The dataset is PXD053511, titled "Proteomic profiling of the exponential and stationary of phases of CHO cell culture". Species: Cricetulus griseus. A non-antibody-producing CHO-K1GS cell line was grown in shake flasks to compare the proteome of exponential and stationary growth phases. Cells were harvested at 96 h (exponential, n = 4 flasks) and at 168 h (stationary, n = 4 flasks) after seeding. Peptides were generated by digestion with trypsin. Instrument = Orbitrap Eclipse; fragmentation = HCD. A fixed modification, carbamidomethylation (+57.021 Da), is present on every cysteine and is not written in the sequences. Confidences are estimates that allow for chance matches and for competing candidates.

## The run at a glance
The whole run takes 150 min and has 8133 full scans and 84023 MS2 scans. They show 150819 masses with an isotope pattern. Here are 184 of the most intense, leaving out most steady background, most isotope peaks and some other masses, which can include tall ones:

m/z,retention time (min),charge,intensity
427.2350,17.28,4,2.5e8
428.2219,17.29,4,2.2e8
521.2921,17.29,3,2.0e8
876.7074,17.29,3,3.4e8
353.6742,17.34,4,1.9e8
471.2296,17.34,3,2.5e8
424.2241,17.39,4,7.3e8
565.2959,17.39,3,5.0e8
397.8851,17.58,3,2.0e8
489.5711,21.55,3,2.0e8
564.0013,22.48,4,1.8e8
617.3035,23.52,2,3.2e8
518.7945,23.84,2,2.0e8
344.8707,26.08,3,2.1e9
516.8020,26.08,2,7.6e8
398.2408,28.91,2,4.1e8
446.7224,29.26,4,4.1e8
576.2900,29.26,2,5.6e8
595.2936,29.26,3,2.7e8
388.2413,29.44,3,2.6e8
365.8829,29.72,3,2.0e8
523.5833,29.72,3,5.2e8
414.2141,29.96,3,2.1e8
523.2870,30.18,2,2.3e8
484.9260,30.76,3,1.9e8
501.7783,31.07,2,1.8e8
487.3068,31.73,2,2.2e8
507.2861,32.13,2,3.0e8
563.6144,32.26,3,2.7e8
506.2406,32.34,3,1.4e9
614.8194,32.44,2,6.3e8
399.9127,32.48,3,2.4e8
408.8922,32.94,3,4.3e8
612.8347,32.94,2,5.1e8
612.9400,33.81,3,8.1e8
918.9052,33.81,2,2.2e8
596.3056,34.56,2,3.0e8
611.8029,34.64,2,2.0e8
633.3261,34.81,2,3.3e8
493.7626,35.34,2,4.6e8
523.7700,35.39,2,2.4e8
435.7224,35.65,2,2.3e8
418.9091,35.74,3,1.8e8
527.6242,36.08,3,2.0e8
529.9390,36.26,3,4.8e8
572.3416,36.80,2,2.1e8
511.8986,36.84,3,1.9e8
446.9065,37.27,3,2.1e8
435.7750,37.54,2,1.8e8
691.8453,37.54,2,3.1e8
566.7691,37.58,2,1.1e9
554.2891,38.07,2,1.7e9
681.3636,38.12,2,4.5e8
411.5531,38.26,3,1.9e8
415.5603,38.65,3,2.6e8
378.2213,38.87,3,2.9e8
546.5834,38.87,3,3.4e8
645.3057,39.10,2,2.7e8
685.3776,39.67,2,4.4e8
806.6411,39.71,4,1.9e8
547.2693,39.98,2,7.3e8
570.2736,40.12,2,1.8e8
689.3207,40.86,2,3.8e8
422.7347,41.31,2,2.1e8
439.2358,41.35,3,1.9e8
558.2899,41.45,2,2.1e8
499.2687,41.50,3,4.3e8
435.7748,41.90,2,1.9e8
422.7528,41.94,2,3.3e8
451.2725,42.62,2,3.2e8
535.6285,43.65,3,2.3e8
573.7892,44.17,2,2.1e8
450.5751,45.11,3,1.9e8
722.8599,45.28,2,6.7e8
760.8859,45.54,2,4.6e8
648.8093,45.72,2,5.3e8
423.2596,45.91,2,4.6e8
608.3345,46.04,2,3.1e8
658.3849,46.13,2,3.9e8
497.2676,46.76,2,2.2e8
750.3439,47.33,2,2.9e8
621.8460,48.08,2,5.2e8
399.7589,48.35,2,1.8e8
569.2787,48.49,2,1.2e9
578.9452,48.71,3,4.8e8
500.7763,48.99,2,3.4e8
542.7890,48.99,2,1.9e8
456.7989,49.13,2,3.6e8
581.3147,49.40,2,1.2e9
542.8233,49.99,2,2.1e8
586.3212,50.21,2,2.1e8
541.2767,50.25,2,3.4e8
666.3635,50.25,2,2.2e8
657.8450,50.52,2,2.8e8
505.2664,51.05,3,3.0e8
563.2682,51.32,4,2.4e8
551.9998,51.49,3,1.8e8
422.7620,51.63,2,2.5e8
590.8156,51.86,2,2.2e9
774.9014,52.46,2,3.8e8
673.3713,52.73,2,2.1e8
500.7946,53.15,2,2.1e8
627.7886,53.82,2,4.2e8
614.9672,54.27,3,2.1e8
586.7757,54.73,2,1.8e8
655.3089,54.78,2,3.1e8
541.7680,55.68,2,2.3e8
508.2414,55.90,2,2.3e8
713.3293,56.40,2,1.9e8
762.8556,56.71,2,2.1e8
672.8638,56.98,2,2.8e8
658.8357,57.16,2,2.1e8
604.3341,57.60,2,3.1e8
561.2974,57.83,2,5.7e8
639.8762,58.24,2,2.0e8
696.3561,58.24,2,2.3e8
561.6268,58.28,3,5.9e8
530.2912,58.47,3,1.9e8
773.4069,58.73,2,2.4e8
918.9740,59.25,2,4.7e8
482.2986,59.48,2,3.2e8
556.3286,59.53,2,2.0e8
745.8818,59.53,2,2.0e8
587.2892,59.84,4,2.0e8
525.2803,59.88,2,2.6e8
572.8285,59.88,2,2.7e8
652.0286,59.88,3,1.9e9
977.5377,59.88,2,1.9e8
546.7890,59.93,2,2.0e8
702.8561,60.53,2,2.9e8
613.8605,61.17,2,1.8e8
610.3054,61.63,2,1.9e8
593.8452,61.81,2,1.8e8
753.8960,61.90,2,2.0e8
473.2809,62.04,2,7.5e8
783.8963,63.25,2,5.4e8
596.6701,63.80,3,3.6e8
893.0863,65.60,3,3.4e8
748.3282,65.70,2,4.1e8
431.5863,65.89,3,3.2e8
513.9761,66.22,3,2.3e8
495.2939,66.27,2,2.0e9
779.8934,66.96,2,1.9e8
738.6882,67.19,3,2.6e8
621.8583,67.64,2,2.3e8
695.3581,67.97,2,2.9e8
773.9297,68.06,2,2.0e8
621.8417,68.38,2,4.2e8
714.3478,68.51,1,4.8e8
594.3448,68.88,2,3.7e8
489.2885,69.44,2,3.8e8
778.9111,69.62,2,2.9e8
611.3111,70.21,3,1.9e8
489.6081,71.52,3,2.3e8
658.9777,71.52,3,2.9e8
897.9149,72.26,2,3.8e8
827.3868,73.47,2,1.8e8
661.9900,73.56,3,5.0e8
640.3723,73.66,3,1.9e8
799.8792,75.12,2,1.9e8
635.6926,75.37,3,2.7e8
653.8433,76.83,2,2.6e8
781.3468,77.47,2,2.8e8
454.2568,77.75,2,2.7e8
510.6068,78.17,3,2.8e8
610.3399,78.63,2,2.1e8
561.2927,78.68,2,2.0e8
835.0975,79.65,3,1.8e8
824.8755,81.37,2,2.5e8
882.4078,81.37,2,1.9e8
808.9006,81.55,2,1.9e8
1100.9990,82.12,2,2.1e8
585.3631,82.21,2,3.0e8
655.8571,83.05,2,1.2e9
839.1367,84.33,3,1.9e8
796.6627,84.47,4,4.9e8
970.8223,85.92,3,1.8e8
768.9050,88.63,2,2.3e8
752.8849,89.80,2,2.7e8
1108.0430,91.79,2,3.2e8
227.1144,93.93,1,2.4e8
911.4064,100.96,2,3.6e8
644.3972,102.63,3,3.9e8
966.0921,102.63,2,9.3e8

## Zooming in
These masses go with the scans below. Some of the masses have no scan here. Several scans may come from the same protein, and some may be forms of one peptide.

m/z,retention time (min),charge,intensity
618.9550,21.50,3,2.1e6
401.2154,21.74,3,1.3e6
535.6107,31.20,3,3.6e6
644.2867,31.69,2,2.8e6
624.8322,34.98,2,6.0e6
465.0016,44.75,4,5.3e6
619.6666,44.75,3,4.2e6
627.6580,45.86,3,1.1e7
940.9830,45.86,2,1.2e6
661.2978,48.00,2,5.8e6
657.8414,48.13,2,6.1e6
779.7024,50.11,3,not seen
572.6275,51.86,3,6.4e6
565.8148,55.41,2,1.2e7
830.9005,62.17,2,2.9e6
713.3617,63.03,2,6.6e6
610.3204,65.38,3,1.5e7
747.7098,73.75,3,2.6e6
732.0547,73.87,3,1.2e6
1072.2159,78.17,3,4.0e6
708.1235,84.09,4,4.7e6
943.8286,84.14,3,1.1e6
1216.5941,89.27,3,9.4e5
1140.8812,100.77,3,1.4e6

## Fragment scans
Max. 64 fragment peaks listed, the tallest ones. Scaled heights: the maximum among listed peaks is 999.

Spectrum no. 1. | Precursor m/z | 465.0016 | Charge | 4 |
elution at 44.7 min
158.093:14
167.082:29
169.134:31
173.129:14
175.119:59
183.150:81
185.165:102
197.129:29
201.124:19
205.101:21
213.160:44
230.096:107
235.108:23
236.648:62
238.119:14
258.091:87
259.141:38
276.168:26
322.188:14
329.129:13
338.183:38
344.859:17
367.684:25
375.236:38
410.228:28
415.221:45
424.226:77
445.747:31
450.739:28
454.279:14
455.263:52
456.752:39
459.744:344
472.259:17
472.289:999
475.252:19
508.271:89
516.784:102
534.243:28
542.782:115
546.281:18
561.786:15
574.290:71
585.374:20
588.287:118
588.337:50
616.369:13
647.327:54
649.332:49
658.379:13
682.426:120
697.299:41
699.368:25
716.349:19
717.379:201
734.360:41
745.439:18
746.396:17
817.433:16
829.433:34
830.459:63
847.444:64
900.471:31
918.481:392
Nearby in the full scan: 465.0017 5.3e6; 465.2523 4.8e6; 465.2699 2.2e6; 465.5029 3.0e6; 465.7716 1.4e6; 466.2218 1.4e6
Identified fragments:
ion	m/z
y1-NH3	158.093
internal PV-CO	169.134
internal IS-CO	173.129
y1	175.119
internal PV	197.129
internal IS	201.124
internal PC-CO	230.096
y4²⁺	236.648
internal PC	258.091
y2-NH3	259.141
y2	276.168
internal APC	329.129
internal HIS	338.183
b7²⁺	367.684
y3	375.236
b8-H2O²⁺	415.221
b8²⁺	424.226
b9-H2O²⁺	450.739
y4-H2O	454.279
y4-NH3	455.263
b9²⁺	459.744
y4	472.289
b10²⁺	508.271
b5	534.243
y5	585.374
b11²⁺	588.287
b6	647.327
y6	682.426
b7-H2O	716.349
b7	734.360
b8-H2O	829.433
b8	847.444
b9-H2O	900.471
b9	918.481
First choice: TSAHHISLAPCPLPVTR
Confidence: 0.99
Other candidates: none found

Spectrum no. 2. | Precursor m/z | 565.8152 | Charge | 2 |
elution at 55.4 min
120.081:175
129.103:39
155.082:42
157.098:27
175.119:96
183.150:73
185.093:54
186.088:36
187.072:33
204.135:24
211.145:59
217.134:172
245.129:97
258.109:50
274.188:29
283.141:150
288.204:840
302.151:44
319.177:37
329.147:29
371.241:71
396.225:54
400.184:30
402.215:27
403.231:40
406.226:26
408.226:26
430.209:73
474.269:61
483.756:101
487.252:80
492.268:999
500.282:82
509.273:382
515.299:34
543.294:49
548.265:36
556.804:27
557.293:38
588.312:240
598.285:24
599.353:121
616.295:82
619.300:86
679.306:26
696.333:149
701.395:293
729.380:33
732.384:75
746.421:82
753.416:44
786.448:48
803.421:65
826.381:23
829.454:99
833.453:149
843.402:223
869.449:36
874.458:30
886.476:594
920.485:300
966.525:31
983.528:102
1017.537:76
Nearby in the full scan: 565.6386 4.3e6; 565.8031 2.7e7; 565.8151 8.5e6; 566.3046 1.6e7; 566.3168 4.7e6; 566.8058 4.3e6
Identified fragments:
ion	m/z
Imm-F	120.081
y1	175.119
a2	183.150
b2	211.145
y2	274.188
y3	371.241
y7-H2O²⁺	408.226
y4	500.282
y9²⁺	509.273
y5	599.353
y6	746.421
y7	833.453
y8	920.485
y9	1017.537
First choice: LPSSFVEPVR
Confidence: 0.99
Other candidates: none found
Probable second peptide in the scan: FPGQLNADLR (2+), giving b2 245.129, y2 288.204, b3 302.151, y3 403.231, b4 430.209, y4 474.269, b5 543.294, y5 588.312, y6 701.395, y7 829.454, b8 843.402, y8 886.476, y9 983.528

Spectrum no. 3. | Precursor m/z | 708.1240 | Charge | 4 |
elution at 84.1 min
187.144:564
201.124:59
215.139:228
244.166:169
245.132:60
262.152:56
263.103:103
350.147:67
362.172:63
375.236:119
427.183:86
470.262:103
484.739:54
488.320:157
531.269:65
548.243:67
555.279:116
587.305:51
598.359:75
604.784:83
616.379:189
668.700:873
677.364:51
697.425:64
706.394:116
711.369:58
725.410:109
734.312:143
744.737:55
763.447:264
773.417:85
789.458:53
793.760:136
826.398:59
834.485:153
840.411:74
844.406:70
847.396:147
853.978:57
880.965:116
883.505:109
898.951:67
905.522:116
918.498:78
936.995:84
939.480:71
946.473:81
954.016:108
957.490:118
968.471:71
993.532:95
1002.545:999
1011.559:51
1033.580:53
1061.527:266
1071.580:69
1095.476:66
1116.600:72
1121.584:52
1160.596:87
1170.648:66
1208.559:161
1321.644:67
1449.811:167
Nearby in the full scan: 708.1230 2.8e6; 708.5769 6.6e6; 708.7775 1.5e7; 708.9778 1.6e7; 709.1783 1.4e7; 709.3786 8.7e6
Identified fragments:
ion	m/z
y2	262.152
y3	375.236
y4	488.320
y5	616.379
internal PEKDQI	711.369
y6	763.447
b7-H2O	826.398
y7	834.485
b7	844.406
b15²⁺	898.951
y8	905.522
y16²⁺	936.995
b8-H2O	939.480
b8	957.490
y17²⁺	993.532
y9	1033.580
First choice: EQIKEDTLPEKDQIEQAAFQIISR
Confidence: 0.90
Other candidates: none found
Probable second peptide in the scan: TILPHDPTADVFDIPAEEKPVEIQWVKPEPK (5+), giving b2 215.139, y2 244.166, y4 470.262, y5 598.359, b6 677.364, y6 697.425, y7 883.505, y8 1011.559, b10 1061.527, b11 1160.596, y12 1449.811

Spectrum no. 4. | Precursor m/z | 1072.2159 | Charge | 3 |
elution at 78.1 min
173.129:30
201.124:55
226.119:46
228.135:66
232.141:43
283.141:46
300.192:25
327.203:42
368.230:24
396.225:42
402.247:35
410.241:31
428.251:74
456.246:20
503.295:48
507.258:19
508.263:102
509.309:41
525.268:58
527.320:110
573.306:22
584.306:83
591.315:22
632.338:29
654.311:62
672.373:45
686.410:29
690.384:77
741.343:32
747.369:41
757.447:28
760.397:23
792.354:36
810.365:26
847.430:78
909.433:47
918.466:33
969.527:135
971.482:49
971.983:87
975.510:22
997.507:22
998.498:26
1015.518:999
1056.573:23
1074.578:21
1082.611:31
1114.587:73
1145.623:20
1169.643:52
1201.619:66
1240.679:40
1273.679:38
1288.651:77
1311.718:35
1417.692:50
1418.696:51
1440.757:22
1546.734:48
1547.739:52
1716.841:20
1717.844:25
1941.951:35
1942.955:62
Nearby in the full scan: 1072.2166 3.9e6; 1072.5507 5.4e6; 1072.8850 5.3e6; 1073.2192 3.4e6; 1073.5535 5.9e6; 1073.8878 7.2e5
Identified fragments:
ion	m/z
a2	173.129
b2	201.124
internal QP	226.119
internal VQ	228.135
y2	232.141
internal PQG	283.141
b3	300.192
internal VVQ	327.203
internal VAQP	396.225
y4	402.247
b4-H2O	410.241
b4	428.251
internal PTSVA	456.246
y5	503.295
y10²⁺	508.263
b5-H2O	509.309
internal PQGLE	525.268
b5	527.320
internal PTSVAQ	584.306
y6	632.338
internal PQGLEE	654.311
b6-H2O	672.373
b6	690.384
y7	760.397
y8	847.430
y9	918.466
y19²⁺	971.482
y19²⁺+i	971.983
b9	975.510
y10-H2O	997.507
y10-NH3	998.498
y10	1015.518
b10-H2O	1056.573
b10	1074.578
y11	1114.587
b11	1145.623
y12	1201.619
b12	1273.679
y13	1288.651
y14	1417.692
y14+i	1418.696
y15	1546.734
y15+i	1547.739
y17	1716.841
y17+i	1717.844
y19	1941.951
y19+i	1942.955
First choice: TVVQVYPTSVAQPQGLEESSVPASQETGLGR
Confidence: 0.99
Other candidates: none found

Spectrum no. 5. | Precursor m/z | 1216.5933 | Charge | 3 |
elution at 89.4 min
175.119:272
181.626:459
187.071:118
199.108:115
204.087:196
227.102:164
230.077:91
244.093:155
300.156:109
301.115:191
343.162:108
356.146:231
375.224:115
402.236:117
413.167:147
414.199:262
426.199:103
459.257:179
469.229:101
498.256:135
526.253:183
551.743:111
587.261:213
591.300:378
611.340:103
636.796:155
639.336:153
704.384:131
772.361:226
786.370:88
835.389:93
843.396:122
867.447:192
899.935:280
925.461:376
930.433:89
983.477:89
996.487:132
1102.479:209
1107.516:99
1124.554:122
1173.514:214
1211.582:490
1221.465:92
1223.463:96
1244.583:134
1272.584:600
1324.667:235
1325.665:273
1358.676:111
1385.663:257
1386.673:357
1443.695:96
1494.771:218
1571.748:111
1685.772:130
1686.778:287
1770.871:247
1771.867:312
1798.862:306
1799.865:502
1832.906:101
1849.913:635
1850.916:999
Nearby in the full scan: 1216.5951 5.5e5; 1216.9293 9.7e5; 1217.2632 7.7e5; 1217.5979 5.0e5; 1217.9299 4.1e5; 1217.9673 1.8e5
Identified fragments:
ion	m/z
internal EG	187.071
internal PE-CO	199.108
internal PE	227.102
internal EN	244.093
internal LGE	300.156
internal GEN	301.115
internal GDAV	343.162
internal PEE	356.146
y3	375.224
internal PEEG	413.167
internal LGEN	414.199
internal IPEE	469.229
internal PEEGL	526.253
b12²⁺	551.743
b13²⁺	587.261
y5	591.300
b14²⁺	636.796
internal PEEGLL	639.336
y6	704.384
b8	772.361
b17²⁺	786.370
b18²⁺	843.396
y7	867.447
b19²⁺	899.935
y16²⁺	925.461
b10	930.433
y8	996.487
b12	1102.479
y9-NH3	1107.516
y9	1124.554
b13	1173.514
y10	1211.582
a14	1244.583
b14	1272.584
y11	1324.667
y11+i	1325.665
b15	1385.663
b15+i	1386.673
y13	1494.771
b18	1685.772
a19	1770.871
a19+i	1771.867
b19	1798.862
b19+i	1799.865
y16	1849.913
y16+i	1850.916
First choice: ARETGGAEGTGDAVLGENIPEEGLLSQEYISEVEK
Confidence: 0.99
Other candidates: none found

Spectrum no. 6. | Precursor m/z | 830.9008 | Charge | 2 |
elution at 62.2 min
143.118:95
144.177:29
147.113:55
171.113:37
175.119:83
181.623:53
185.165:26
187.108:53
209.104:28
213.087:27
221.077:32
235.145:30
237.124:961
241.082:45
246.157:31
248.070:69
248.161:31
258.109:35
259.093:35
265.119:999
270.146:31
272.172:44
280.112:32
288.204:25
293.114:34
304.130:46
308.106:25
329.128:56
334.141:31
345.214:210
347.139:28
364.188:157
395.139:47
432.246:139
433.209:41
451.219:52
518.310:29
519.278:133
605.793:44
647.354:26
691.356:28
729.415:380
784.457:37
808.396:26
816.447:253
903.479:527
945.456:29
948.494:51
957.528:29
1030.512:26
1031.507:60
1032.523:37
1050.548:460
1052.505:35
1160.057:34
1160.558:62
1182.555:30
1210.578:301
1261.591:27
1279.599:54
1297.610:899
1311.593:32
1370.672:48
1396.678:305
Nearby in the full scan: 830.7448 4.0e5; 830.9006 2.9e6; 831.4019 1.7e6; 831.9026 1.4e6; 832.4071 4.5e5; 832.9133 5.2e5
Identified fragments:
ion	m/z
y1	147.113
internal VS	187.108
a2	237.124
internal SC	248.070
y2	248.161
b2	265.119
internal CF-CO	280.112
internal CF	308.106
internal VSC-H2O	329.128
y3	345.214
internal VSC	347.139
b3	364.188
internal SCF	395.139
y4	432.246
b4-H2O	433.209
b4	451.219
y5	519.278
y11²⁺	605.793
y7	729.415
y8	816.447
y9	903.479
y10	1050.548
y11	1210.578
y12-H2O	1279.599
y12	1297.610
y13	1396.678
First choice: TYVSCFSSPLSSPTK
Confidence: 0.99
Other candidates: none found

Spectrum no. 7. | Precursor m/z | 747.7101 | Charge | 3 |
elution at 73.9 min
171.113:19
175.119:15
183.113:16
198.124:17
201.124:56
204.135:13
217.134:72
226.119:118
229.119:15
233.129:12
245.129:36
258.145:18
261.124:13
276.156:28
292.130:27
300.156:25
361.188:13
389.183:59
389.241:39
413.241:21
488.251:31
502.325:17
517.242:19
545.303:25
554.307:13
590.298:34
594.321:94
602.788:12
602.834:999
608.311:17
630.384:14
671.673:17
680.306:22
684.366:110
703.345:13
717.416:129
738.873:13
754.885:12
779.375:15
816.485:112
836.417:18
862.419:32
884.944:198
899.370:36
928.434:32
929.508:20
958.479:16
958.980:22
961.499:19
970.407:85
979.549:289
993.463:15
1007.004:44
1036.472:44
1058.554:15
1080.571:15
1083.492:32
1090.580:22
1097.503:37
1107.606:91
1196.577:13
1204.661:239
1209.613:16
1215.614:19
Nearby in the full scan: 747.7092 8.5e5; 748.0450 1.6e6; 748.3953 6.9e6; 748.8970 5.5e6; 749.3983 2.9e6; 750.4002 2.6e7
Identified fragments:
ion	m/z
a2	201.124
y2	204.135
b2	229.119
y18³⁺	671.673
y14²⁺	754.885
y15²⁺	836.417
y16²⁺	884.944
y17²⁺	958.479
y17²⁺+i	958.980
y18²⁺	1007.004
y10	1080.571
y11	1209.613
First choice: EVPFPYEAVEGYKQESALGK
Confidence: 0.90
Other candidates: none found
Probable second peptide in the scan: AGYPQYVSQILEK (2+), giving y2 276.156, b3 292.130, b4 389.183, y3 389.241, y4 502.325, b5 517.242, y5 630.384, b6 680.306, y6 717.416, b7 779.375, y7 816.485, y8 979.549, y9 1107.606, y10 1204.661

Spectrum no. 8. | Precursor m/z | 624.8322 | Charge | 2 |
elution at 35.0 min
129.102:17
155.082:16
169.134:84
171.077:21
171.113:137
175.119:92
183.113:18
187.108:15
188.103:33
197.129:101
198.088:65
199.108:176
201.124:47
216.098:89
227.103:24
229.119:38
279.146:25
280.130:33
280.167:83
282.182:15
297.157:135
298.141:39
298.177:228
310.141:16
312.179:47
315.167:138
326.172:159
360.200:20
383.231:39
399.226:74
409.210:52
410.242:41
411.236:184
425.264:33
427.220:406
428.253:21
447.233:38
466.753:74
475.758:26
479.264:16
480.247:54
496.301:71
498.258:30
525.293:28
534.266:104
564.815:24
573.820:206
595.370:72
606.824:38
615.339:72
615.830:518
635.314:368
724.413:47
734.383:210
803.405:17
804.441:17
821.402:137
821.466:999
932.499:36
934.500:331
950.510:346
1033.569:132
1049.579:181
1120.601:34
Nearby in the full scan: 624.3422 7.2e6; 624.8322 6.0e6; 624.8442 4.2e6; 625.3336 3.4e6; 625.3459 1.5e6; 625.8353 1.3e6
Identified fragments:
ion	m/z
y1	175.119
a2	188.103
b2-H2O	198.088
b2	216.098
b3-H2O	297.157
b3-NH3	298.141
b3	315.167
y3	360.200
b4-H2O	410.242
b4	428.253
y4	447.233
b5-NH3	498.258
y5	534.266
precursor-H2O²⁺	615.830
y6	635.314
y7	734.383
y8-H2O	803.405
y9	934.500
y10	1033.569
y11	1120.601
First choice: QSVLSVTSSGQR
Confidence: 0.99
Other candidates: none found
Probable second peptide in the scan: TPVEPEVAIHR (2+), giving b2 199.108, b3 298.177, y2 312.179, y3 425.264, b4 427.220, y4 496.301, y5 595.370, y6 724.413, y7 821.466, y8 950.510, y9 1049.579

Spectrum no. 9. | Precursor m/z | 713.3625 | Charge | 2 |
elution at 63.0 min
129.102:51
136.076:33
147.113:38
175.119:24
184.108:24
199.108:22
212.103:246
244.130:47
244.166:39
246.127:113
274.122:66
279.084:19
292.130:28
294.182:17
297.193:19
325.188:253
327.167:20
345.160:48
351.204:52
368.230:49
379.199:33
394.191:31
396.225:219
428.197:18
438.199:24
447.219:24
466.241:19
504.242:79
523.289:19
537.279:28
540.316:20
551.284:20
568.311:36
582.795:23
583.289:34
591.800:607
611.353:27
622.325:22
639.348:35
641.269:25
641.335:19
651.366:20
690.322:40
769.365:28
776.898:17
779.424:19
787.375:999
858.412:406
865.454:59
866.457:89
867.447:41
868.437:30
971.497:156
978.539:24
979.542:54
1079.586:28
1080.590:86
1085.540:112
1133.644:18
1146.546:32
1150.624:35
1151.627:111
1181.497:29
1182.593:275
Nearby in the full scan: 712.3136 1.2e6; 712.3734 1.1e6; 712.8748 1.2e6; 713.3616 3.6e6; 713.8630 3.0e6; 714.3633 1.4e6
Identified fragments:
ion	m/z
y1-H2O	129.102
y1	147.113
internal PN-CO	184.108
internal PN	212.103
b3	244.130
internal PNL	325.188
y8²⁺	394.191
internal PNLA	396.225
b5-NH3	438.199
y5	447.219
y6	504.242
a6	540.316
b6-NH3	551.284
b6	568.311
y12-H2O²⁺	582.795
y12-NH3²⁺	583.289
y12²⁺	591.800
a7	611.353
b7-NH3	622.325
b7	639.348
y13²⁺	641.335
y7	690.322
y8-H2O	769.365
y8	787.375
y9	858.412
y10	971.497
y11	1085.540
y12	1182.593
First choice: SGVPNLAPWGGGGEK
Confidence: 0.99
Other candidates: none found
Probable second peptide in the scan: CLATLSQIAYQR (2+), giving y1 175.119, b2 274.122, b3 345.160, y3 466.241, y4 537.279, y7 865.454, y8 978.539, y9 1079.586, y10 1150.624

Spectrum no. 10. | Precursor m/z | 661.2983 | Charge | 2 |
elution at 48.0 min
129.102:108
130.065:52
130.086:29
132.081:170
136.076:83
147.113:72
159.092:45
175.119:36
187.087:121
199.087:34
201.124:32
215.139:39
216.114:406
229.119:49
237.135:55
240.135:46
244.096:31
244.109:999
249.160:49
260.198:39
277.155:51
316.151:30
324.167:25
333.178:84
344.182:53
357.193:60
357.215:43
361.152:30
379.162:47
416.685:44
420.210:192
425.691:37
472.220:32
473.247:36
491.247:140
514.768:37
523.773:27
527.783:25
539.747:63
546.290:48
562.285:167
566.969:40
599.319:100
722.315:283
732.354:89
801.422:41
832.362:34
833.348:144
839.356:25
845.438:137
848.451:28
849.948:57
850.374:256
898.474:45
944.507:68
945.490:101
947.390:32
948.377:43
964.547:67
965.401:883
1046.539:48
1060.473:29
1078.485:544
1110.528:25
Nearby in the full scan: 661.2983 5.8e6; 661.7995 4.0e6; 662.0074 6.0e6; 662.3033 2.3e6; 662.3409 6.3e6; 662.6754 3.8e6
Identified fragments:
ion	m/z
y1-H2O	129.102
y1-NH3	130.086
y1	147.113
Imm-W	159.092
internal LD-CO	201.124
a2	216.114
internal LD	229.119
b2	244.109
y3-NH3	316.151
y3	333.178
b3	357.193
y8-H2O²⁺	416.685
y4	420.210
y8²⁺	425.691
b4	472.220
y5	491.247
y10²⁺	539.747
y6	562.285
y7	722.315
y8-H2O	832.362
y8-NH3	833.348
y8	850.374
y9-H2O	947.390
y9-NH3	948.377
y9	965.401
y10-H2O	1060.473
y10	1078.485
First choice: GWLDQCAASGEK
Confidence: 0.99
Other candidates: none found

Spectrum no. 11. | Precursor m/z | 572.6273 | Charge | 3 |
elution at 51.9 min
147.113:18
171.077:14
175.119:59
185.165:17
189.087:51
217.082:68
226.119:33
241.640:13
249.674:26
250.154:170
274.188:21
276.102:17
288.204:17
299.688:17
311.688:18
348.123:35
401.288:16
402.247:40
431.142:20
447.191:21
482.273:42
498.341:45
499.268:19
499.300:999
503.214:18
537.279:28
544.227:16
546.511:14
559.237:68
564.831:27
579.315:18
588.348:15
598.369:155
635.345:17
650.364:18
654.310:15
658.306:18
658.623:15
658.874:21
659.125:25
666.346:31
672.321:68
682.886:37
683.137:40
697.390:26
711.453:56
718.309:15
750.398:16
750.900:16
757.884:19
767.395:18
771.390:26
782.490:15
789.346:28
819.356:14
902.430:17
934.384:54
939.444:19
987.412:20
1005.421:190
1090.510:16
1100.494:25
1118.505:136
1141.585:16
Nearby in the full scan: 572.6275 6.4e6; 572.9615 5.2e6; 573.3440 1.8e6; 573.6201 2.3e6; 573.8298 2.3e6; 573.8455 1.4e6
Identified fragments:
ion	m/z
y1	175.119
a2	189.087
b2	217.082
internal PQ	226.119
y4-NH3²⁺	241.640
y4²⁺	250.154
y2	274.188
y5²⁺	299.688
b3	348.123
y3	402.247
internal DEDA	431.142
b4	447.191
y4-NH3	482.273
y4	499.300
b9²⁺	503.214
y5	598.369
y11²⁺	635.345
y6	711.453
y13²⁺	750.398
y13²⁺+i	750.900
y7	782.490
b7	819.356
b8	934.384
b9-H2O	987.412
b9	1005.421
a10	1090.510
b10-H2O	1100.494
b10	1118.505
y10	1141.585
First choice: SEMVKDEDALVPQVR
Confidence: 0.99
Other candidates: none found

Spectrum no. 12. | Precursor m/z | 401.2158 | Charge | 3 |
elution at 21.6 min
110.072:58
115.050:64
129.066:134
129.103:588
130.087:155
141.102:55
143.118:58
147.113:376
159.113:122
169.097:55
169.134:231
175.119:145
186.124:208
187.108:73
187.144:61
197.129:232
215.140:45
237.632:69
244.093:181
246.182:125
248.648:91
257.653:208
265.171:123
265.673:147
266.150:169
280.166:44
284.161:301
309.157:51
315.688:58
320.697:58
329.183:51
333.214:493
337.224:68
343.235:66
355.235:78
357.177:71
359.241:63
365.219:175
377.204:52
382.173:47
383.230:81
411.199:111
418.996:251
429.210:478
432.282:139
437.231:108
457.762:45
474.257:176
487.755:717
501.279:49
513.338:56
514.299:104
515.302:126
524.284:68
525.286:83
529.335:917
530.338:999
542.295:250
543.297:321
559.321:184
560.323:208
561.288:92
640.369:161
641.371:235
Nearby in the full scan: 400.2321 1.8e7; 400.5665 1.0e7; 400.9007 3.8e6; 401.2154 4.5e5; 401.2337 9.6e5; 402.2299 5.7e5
Identified fragments:
ion	m/z
b2	115.050
y1	175.119
y5²⁺	315.688
b4	329.183
y3	359.241
y7²⁺	437.231
y8²⁺	487.755
First choice: GGITQDRDLAR
Confidence: 0.90
Other candidates: none found

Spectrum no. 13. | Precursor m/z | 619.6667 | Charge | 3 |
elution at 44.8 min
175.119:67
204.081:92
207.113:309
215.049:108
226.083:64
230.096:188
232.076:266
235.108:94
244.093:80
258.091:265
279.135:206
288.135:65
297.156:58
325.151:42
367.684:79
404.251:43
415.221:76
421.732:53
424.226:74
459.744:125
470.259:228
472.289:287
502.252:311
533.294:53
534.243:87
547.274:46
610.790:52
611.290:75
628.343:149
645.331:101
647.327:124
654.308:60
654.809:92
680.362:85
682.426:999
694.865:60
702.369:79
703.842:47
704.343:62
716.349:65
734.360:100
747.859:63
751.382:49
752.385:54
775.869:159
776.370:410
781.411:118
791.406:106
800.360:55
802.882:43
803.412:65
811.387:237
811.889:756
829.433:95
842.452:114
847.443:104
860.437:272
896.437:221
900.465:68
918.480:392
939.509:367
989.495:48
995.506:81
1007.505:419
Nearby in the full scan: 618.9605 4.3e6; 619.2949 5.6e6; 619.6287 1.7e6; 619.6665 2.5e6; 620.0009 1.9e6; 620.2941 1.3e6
The same neutral mass as scan 1, at another charge and at about the same time. Shared peaks include scan 1's b7²⁺, b8, b8²⁺, b9, b9²⁺, y1, y4 and y6.
Identified fragments:
ion	m/z
y1	175.119
b7²⁺	367.684
b8-H2O²⁺	415.221
y7²⁺	421.732
b8²⁺	424.226
b9²⁺	459.744
y8²⁺	470.259
y4	472.289
b5	534.243
b6	647.327
y6	682.426
b7-H2O	716.349
b7	734.360
b8-H2O	829.433
y7	842.452
b8	847.443
b9-H2O	900.465
b9	918.480
y8	939.509
First choice: TSAHHISLAPCPLPVTR
Confidence: 0.99
Other candidates: none found
Probable second peptide in the scan: ENVDTFEASVK (2+), giving b2 244.093, y4 404.251, y5 533.294, y6 680.362, y7 781.411, y8 896.437, y9 995.506

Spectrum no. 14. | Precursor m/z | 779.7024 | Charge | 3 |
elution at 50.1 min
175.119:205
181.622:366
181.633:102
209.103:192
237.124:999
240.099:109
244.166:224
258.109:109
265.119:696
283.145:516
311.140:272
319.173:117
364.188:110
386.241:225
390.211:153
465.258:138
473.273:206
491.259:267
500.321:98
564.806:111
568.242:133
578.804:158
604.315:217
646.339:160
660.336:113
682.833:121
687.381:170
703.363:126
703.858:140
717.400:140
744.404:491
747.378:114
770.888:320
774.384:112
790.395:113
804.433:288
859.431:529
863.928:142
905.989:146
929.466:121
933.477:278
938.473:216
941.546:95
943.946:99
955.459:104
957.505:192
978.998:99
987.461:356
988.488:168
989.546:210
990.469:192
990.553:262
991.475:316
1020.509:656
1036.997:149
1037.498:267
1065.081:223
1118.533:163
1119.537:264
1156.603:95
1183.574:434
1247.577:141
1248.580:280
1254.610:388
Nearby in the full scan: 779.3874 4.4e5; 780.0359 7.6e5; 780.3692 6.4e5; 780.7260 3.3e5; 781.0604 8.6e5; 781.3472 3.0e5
Against scan 6, the neutral mass is about 676.30 Da heavier. Recurring here: that scan's b2 and b3. Moved by the same mass, divided by the ion's charge: that scan's y11²⁺ to 943.946 (y16²⁺ here).
Identified fragments:
ion	m/z
a2	237.124
y2	244.166
b2	265.119
b3	364.188
y4	500.321
y12²⁺	703.363
y14²⁺	790.395
y15²⁺	863.928
y17-H3PO4²⁺	938.473
y8	941.546
y16²⁺	943.946
y17²⁺	987.461
y18²⁺	1036.997
y18²⁺+i	1037.498
y19²⁺	1118.533
First choice: TYVSCFSSPLSS(ph)PTKDQKPK
Confidence: 0.70
Other candidates: TYVSCFSSPLS(ph)SPTKDQKPK [0.25]
Localization is not certain.

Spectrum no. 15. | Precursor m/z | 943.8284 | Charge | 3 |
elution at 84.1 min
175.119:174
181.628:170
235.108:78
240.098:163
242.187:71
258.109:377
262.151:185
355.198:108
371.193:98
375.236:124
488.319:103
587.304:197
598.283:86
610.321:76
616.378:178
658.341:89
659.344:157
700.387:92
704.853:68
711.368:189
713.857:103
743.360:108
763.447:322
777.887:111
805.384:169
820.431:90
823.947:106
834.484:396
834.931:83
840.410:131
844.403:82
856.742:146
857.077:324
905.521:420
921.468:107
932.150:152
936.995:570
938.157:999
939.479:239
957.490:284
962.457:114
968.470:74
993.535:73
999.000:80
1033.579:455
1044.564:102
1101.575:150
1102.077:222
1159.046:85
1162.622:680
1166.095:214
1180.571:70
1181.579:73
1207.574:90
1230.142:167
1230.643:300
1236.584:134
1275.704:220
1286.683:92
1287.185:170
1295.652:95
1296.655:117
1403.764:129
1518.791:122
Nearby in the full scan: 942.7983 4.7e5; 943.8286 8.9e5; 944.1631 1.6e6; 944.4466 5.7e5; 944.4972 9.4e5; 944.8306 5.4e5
Same neutral mass as scan 3, at another charge and at about the same time. The peaks in common include that scan's y4, y5, y6, y7, y8, y9, y16²⁺ and y17²⁺.
Identified fragments:
ion	m/z
y1	175.119
b2-H2O	240.098
internal IK	242.187
b2	258.109
y2	262.151
internal PEK	355.198
b3	371.193
y3	375.236
y4	488.319
internal PEKDQ	598.283
b5-H2O	610.321
y5	616.378
b12-H2O²⁺	704.853
internal PEKDQI	711.368
b12²⁺	713.857
b6	743.360
y6	763.447
b13²⁺	777.887
y21³⁺	820.431
y14²⁺	823.947
y7	834.484
b7	844.403
y8	905.521
y16²⁺	936.995
precursor-NH3³⁺	938.157
b8-H2O	939.479
b8	957.490
y17²⁺	993.535
y9	1033.579
y19²⁺	1101.575
y19²⁺+i	1102.077
y10	1162.622
y20²⁺	1166.095
y21²⁺	1230.142
y21²⁺+i	1230.643
y11	1275.704
y22²⁺	1286.683
y22²⁺+i	1287.185
y12	1403.764
y13	1518.791
First choice: EQIKEDTLPEKDQIEQAAFQIISR
Confidence: 0.99
Other candidates: none found

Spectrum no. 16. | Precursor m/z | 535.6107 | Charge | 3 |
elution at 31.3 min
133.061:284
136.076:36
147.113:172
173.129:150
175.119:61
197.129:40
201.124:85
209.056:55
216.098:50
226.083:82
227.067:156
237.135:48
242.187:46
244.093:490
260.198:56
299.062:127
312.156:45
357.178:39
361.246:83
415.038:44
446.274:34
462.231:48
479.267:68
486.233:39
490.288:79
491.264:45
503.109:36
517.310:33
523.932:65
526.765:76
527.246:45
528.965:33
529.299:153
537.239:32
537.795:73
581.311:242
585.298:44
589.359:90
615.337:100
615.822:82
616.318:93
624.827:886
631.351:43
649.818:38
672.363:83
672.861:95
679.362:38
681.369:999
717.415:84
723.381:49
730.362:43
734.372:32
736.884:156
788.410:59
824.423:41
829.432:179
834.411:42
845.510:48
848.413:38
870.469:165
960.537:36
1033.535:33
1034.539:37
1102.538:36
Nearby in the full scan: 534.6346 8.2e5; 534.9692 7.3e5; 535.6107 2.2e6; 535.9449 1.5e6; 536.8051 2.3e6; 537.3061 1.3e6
Identified fragments:
ion	m/z
y1	147.113
internal LS-CO	173.129
internal LS	201.124
a2	216.098
b2-H2O	226.083
b2-NH3	227.067
y4-NH3²⁺	237.135
y2-H2O	242.187
b2	244.093
y2	260.198
b3	357.178
y3	361.246
internal NDKQ	486.233
y4	490.288
y9²⁺	537.795
y10²⁺	581.311
y5	589.359
y11-H2O²⁺	615.822
y11-NH3²⁺	616.318
y11²⁺	624.827
y12-H2O²⁺	672.363
y12-NH3²⁺	672.861
y12²⁺	681.369
y6	717.415
y13-NH3²⁺	736.884
y7	845.510
y8	960.537
First choice: DQLSSNDKQVETLK
Confidence: 0.99
Other candidates: none found

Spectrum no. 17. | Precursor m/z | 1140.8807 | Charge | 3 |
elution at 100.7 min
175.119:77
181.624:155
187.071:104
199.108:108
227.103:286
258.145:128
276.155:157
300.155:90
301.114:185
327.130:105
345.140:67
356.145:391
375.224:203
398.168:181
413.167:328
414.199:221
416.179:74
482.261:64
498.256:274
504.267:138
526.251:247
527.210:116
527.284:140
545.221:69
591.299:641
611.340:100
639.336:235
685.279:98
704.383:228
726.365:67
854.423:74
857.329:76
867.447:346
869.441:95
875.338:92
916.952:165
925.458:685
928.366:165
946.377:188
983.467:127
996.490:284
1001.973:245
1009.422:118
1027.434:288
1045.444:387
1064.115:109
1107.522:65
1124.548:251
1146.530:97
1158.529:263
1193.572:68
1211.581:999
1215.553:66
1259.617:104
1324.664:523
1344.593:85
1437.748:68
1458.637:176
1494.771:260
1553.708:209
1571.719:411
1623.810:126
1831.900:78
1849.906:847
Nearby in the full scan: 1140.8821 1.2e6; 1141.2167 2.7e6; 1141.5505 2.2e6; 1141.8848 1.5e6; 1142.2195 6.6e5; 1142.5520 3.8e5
Relative to scan 5, this peptide measures about 227.14 Da lighter. Recurring here: that scan's y7, y8, y9, y10, y11, y13, y16 and y16²⁺. Moved by the same mass: scan 5's b8 to 545.221 (b6 here), b12 to 875.338 (b10 here), b13 to 946.377 (b11 here), b14 to 1045.444 (b12 here), b15 to 1158.529 (b13 here).
Identified fragments:
ion	m/z
internal EG	187.071
internal PE-CO	199.108
internal PE	227.103
y2-H2O	258.145
y2	276.155
internal LGE	300.155
internal GEN	301.114
b4-H2O	327.130
b4	345.140
internal PEE	356.145
y3	375.224
b5-H2O	398.168
internal PEEG	413.167
internal LGEN	414.199
b5	416.179
y4	504.267
internal PEEGL	526.251
b6-H2O	527.210
b6	545.221
y5	591.299
internal PEEGLL	639.336
b8-H2O	685.279
y6	704.383
b10-H2O	857.329
y7	867.447
b10	875.338
y16-NH3²⁺	916.952
y16²⁺	925.458
b11-H2O	928.366
b11	946.377
y8	996.490
b12-H2O	1027.434
b12	1045.444
y9-NH3	1107.522
y9	1124.548
b13	1158.529
y10-H2O	1193.572
y10	1211.581
b14	1215.553
y11	1324.664
b15	1344.593
y12	1437.748
b16	1458.637
y13	1494.771
b17-H2O	1553.708
b17	1571.719
y14	1623.810
y16-H2O	1831.900
y16	1849.906
First choice: ETGGAEGTGDAVLGENIPEEGLLSQEYISEVEK
Confidence: 0.99
Other candidates: none found

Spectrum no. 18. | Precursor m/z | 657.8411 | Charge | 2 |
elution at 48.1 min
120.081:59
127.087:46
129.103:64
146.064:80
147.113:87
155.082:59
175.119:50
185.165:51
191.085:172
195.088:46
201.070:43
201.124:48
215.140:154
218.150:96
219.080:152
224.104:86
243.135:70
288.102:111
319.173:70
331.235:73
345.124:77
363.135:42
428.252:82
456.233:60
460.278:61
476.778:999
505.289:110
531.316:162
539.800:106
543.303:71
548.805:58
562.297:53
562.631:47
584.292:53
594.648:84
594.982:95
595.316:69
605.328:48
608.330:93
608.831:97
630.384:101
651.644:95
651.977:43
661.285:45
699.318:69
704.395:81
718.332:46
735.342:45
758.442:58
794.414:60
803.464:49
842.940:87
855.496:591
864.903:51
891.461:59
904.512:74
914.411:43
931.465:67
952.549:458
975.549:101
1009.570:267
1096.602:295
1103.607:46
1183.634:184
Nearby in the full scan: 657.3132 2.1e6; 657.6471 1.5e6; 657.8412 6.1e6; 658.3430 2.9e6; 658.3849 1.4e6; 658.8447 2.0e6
Identified fragments:
ion	m/z
internal GP-CO	127.087
y1-H2O	129.103
y1	147.113
internal GP	155.082
a2	191.085
b2-H2O	201.070
y2-NH3	201.124
internal EL-CO	215.140
y2	218.150
b2	219.080
internal EL	243.135
b3-H2O	288.102
y3	331.235
b4-H2O	345.124
b4	363.135
y8²⁺	428.252
y4	460.278
y9²⁺	476.778
y10²⁺	505.289
y5	531.316
y11-H2O²⁺	539.800
y11²⁺	548.805
y6	630.384
y7	758.442
y8	855.496
y9	952.549
y10	1009.570
y11	1096.602
y12	1183.634
First choice: MSSGPPQVAELAK
Confidence: 0.99
Other candidates: none found

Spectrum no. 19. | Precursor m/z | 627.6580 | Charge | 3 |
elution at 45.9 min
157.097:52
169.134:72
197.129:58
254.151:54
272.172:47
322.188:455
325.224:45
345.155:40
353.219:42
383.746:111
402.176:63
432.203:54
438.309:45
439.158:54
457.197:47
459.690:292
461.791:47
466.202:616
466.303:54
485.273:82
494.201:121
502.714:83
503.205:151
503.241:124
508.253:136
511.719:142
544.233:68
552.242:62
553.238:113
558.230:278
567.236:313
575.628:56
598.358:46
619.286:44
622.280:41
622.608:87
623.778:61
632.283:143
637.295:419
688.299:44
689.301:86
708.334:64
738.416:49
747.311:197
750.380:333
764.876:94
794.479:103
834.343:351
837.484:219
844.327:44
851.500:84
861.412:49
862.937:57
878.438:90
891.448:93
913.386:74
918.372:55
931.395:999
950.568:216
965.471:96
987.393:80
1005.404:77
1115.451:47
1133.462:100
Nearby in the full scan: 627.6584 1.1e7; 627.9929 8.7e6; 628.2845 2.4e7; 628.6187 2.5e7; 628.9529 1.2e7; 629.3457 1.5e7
Identified fragments:
ion	m/z
b2	157.097
internal PV-CO	169.134
internal PV	197.129
b3	254.151
y2	272.172
a4	325.224
b4	353.219
y3	432.203
a5	438.309
y8-H2O²⁺	457.197
y8²⁺	466.202
b5	466.303
internal IKDQ	485.273
y4	503.241
y15³⁺	575.628
y5	632.283
y12²⁺	708.334
y6	747.311
y13²⁺	764.876
y7	834.343
b8	837.484
y15²⁺	862.937
y16²⁺	891.448
y8-H2O	913.386
y8	931.395
b9	950.568
First choice: VGPVIKDQLPSDEACPR
Confidence: 0.99
Other candidates: none found

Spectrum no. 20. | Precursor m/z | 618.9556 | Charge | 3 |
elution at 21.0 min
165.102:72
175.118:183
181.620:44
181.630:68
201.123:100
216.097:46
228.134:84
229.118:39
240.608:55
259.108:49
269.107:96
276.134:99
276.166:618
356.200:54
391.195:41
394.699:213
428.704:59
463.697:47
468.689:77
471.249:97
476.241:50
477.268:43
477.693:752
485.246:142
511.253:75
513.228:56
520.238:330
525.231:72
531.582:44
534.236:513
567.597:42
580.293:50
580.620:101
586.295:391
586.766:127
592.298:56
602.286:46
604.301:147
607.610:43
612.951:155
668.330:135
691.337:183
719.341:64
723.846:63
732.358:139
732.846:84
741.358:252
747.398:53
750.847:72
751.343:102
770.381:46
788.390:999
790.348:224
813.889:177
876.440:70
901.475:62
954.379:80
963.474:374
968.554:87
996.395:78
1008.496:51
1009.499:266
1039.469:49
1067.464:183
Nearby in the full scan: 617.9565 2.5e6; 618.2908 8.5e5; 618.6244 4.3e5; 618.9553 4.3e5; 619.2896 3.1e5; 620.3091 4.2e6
Identified fragments:
ion	m/z
y1	175.118
internal NL	228.134
b3²⁺	240.608
y2	276.166
y3	391.195
y7²⁺	394.699
b8-H3PO4²⁺	428.704
b8-H2O²⁺	468.689
b8²⁺	477.693
b9-H3PO4²⁺	485.246
internal PSNVD	513.228
b9-H2O²⁺	525.231
b9²⁺	534.236
y11²⁺	580.293
precursor-H3PO4³⁺	586.295
y5	604.301
precursor-H2O³⁺	612.951
y6	691.337
b14-H3PO4²⁺	741.358
y7-H2O	770.381
y7	788.390
b14²⁺	790.348
y8	901.475
b8	954.379
a9	1039.469
b9	1067.464
First choice: RRS(ph)ESSGNLPSNVDTR
Confidence: 0.50
Other candidates: RRSES(ph)SGNLPSNVDTR [0.25]; RRSESS(ph)GNLPSNVDTR [0.20]
Localization is not certain.

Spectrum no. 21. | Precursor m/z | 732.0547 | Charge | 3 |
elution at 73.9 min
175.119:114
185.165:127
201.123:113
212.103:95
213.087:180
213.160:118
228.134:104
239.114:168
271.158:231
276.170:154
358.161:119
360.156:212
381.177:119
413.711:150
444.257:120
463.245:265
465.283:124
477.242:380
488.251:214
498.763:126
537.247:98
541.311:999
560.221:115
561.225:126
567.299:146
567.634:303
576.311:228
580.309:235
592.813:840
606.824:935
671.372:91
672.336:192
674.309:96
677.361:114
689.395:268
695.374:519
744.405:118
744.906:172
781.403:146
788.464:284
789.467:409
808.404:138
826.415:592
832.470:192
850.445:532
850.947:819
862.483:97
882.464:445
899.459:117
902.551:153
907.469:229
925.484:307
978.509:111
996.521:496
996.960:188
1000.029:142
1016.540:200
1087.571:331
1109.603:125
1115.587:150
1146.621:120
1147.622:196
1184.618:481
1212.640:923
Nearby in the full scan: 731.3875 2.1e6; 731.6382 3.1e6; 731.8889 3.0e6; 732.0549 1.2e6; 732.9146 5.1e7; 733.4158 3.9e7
Identified fragments:
ion	m/z
a2	185.165
b2	213.160
y11²⁺	592.813
b9	882.464
y10	1087.571
y11	1184.618
First choice: VLSMPPSVAQPPETEQLSVGK
Confidence: 0.60
Other candidates: none found
Probable second peptide in the scan: HTLITEMVALNPDFKPPADYKPPATR (4+), giving y1 175.119, b2 239.114, y4 444.257, b4 465.283, y5 541.311, b6 695.374, b7 826.415, y7 832.470, b8 925.484, b9 996.521, b10 1109.603, y10 1115.587, y11 1212.640

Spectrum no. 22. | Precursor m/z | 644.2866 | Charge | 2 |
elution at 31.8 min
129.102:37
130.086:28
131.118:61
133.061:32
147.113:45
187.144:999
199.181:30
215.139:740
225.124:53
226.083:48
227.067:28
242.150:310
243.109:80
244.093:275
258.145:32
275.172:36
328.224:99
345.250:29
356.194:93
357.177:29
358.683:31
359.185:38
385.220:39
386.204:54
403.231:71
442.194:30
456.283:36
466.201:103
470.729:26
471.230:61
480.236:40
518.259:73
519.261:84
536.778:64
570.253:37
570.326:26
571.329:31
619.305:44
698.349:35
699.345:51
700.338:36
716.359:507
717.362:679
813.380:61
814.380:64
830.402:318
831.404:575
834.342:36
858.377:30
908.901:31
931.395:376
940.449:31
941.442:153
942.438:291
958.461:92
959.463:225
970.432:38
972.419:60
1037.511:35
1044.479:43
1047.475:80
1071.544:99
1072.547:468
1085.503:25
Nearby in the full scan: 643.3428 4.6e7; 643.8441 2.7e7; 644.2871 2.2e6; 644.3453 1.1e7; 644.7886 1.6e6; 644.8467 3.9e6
Against scan 19, the neutral mass is about 593.39 Da lighter. The peaks in common include that scan's y7, y8 and y8²⁺. Shifted by that mass: that scan's b8 to 244.093 (b2 here), b9 to 357.177 (b3 here).
Identified fragments:
ion	m/z
b2-H2O	226.083
b2-NH3	227.067
b2	244.093
b3	357.177
y8²⁺	466.201
y7	834.342
y8	931.395
y9	1044.479
First choice: DQLPSDEACPR
Confidence: 0.90
Other candidates: none found
Probable second peptide in the scan: TIIQNPTDQQK (2+), giving y1 147.113, b2 215.139, y2 275.172, b3 328.224, y3 403.231, b4 456.283, y4 518.259, b5 570.326, y5 619.305, y6 716.359, y7 830.402, y8 958.461, y9 1071.544

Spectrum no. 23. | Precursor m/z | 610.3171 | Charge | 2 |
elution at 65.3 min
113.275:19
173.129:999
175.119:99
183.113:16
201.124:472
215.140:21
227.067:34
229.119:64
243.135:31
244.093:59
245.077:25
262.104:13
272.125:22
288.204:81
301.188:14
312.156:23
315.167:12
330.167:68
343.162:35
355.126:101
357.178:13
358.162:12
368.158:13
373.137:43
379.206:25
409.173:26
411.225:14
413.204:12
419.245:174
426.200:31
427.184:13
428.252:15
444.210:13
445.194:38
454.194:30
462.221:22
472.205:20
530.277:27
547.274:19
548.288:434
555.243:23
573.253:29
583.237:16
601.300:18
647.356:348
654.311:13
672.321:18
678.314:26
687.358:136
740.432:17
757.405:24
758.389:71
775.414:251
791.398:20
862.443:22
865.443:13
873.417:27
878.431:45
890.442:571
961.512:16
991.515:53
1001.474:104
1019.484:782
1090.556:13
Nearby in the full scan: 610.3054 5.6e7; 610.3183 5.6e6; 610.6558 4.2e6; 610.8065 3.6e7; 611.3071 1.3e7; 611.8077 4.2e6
Identified fragments:
ion	m/z
a2	201.124
b2	229.119
b4-H2O	411.225
y5	547.274
y6	678.314
y7	791.398
y8	878.431
y9	991.515
First choice: VELSLMGDEVK
Confidence: 0.90
Other candidates: none found
Probable second peptide in the scan: SLEDQVEMLR (2+), giving y1 175.119, y2 288.204, b3 330.167, y3 419.245, b4 445.194, y4 548.288, b5 573.253, y5 647.356, b6 672.321, y6 775.414, y7 890.442, y8 1019.484

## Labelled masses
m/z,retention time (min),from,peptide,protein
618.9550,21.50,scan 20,RRS(ph)ESSGNLPSNVDTR (site uncertain),Akap1
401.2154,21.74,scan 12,GGITQDRDLAR,Akap1
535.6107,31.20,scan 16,DQLSSNDKQVETLK,Akap1
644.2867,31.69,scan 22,DQLPSDEACPR,Akap1
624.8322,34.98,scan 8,QSVLSVTSSGQR,Akap1
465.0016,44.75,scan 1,TSAHHISLAPCPLPVTR,Akap1
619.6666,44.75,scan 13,TSAHHISLAPCPLPVTR,Akap1
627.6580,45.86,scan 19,VGPVIKDQLPSDEACPR,Akap1
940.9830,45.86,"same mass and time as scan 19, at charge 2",VGPVIKDQLPSDEACPR,Akap1
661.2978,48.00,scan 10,GWLDQCAASGEK,Akap1
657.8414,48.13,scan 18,MSSGPPQVAELAK,Akap1
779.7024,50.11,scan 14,TYVSCFSSPLSS(ph)PTKDQKPK (site uncertain),Akap1
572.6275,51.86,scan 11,SEMVKDEDALVPQVR,Akap1
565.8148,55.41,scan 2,LPSSFVEPVR,Akap1
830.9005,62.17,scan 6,TYVSCFSSPLSSPTK,Akap1
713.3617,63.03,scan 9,SGVPNLAPWGGGGEK,Akap1
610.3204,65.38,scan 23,VELSLMGDEVK,Akap1
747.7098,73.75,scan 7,EVPFPYEAVEGYKQESALGK,Akap1
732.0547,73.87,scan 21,VLSMPPSVAQPPETEQLSVGK (uncertain),"Akap1, if the peptide is right"
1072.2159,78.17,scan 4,TVVQVYPTSVAQPQGLEESSVPASQETGLGR,Akap1
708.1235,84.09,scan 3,EQIKEDTLPEKDQIEQAAFQIISR,Akap1
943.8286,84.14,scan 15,EQIKEDTLPEKDQIEQAAFQIISR,Akap1
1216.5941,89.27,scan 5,ARETGGAEGTGDAVLGENIPEEGLLSQEYISEVEK,Akap1
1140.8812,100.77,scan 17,ETGGAEGTGDAVLGENIPEEGLLSQEYISEVEK,Akap1

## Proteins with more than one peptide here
- Scans 1, 2, 3, 4, 5, 6, 7, 8, 9, 10, 11, 12, 13, 14, 15, 16, 17, 18, 19, 20, 22 and 23: 20 peptides of A-kinase anchor protein 1, mitochondrial (Akap1, A0A8C2LIQ2). These scans cover residues 62-92, 126-141, 152-162, 174-193, 198-272, 281-340, 354-384, 409-445 and 471-482 of its 878 residues. Scan 21 may belong here too.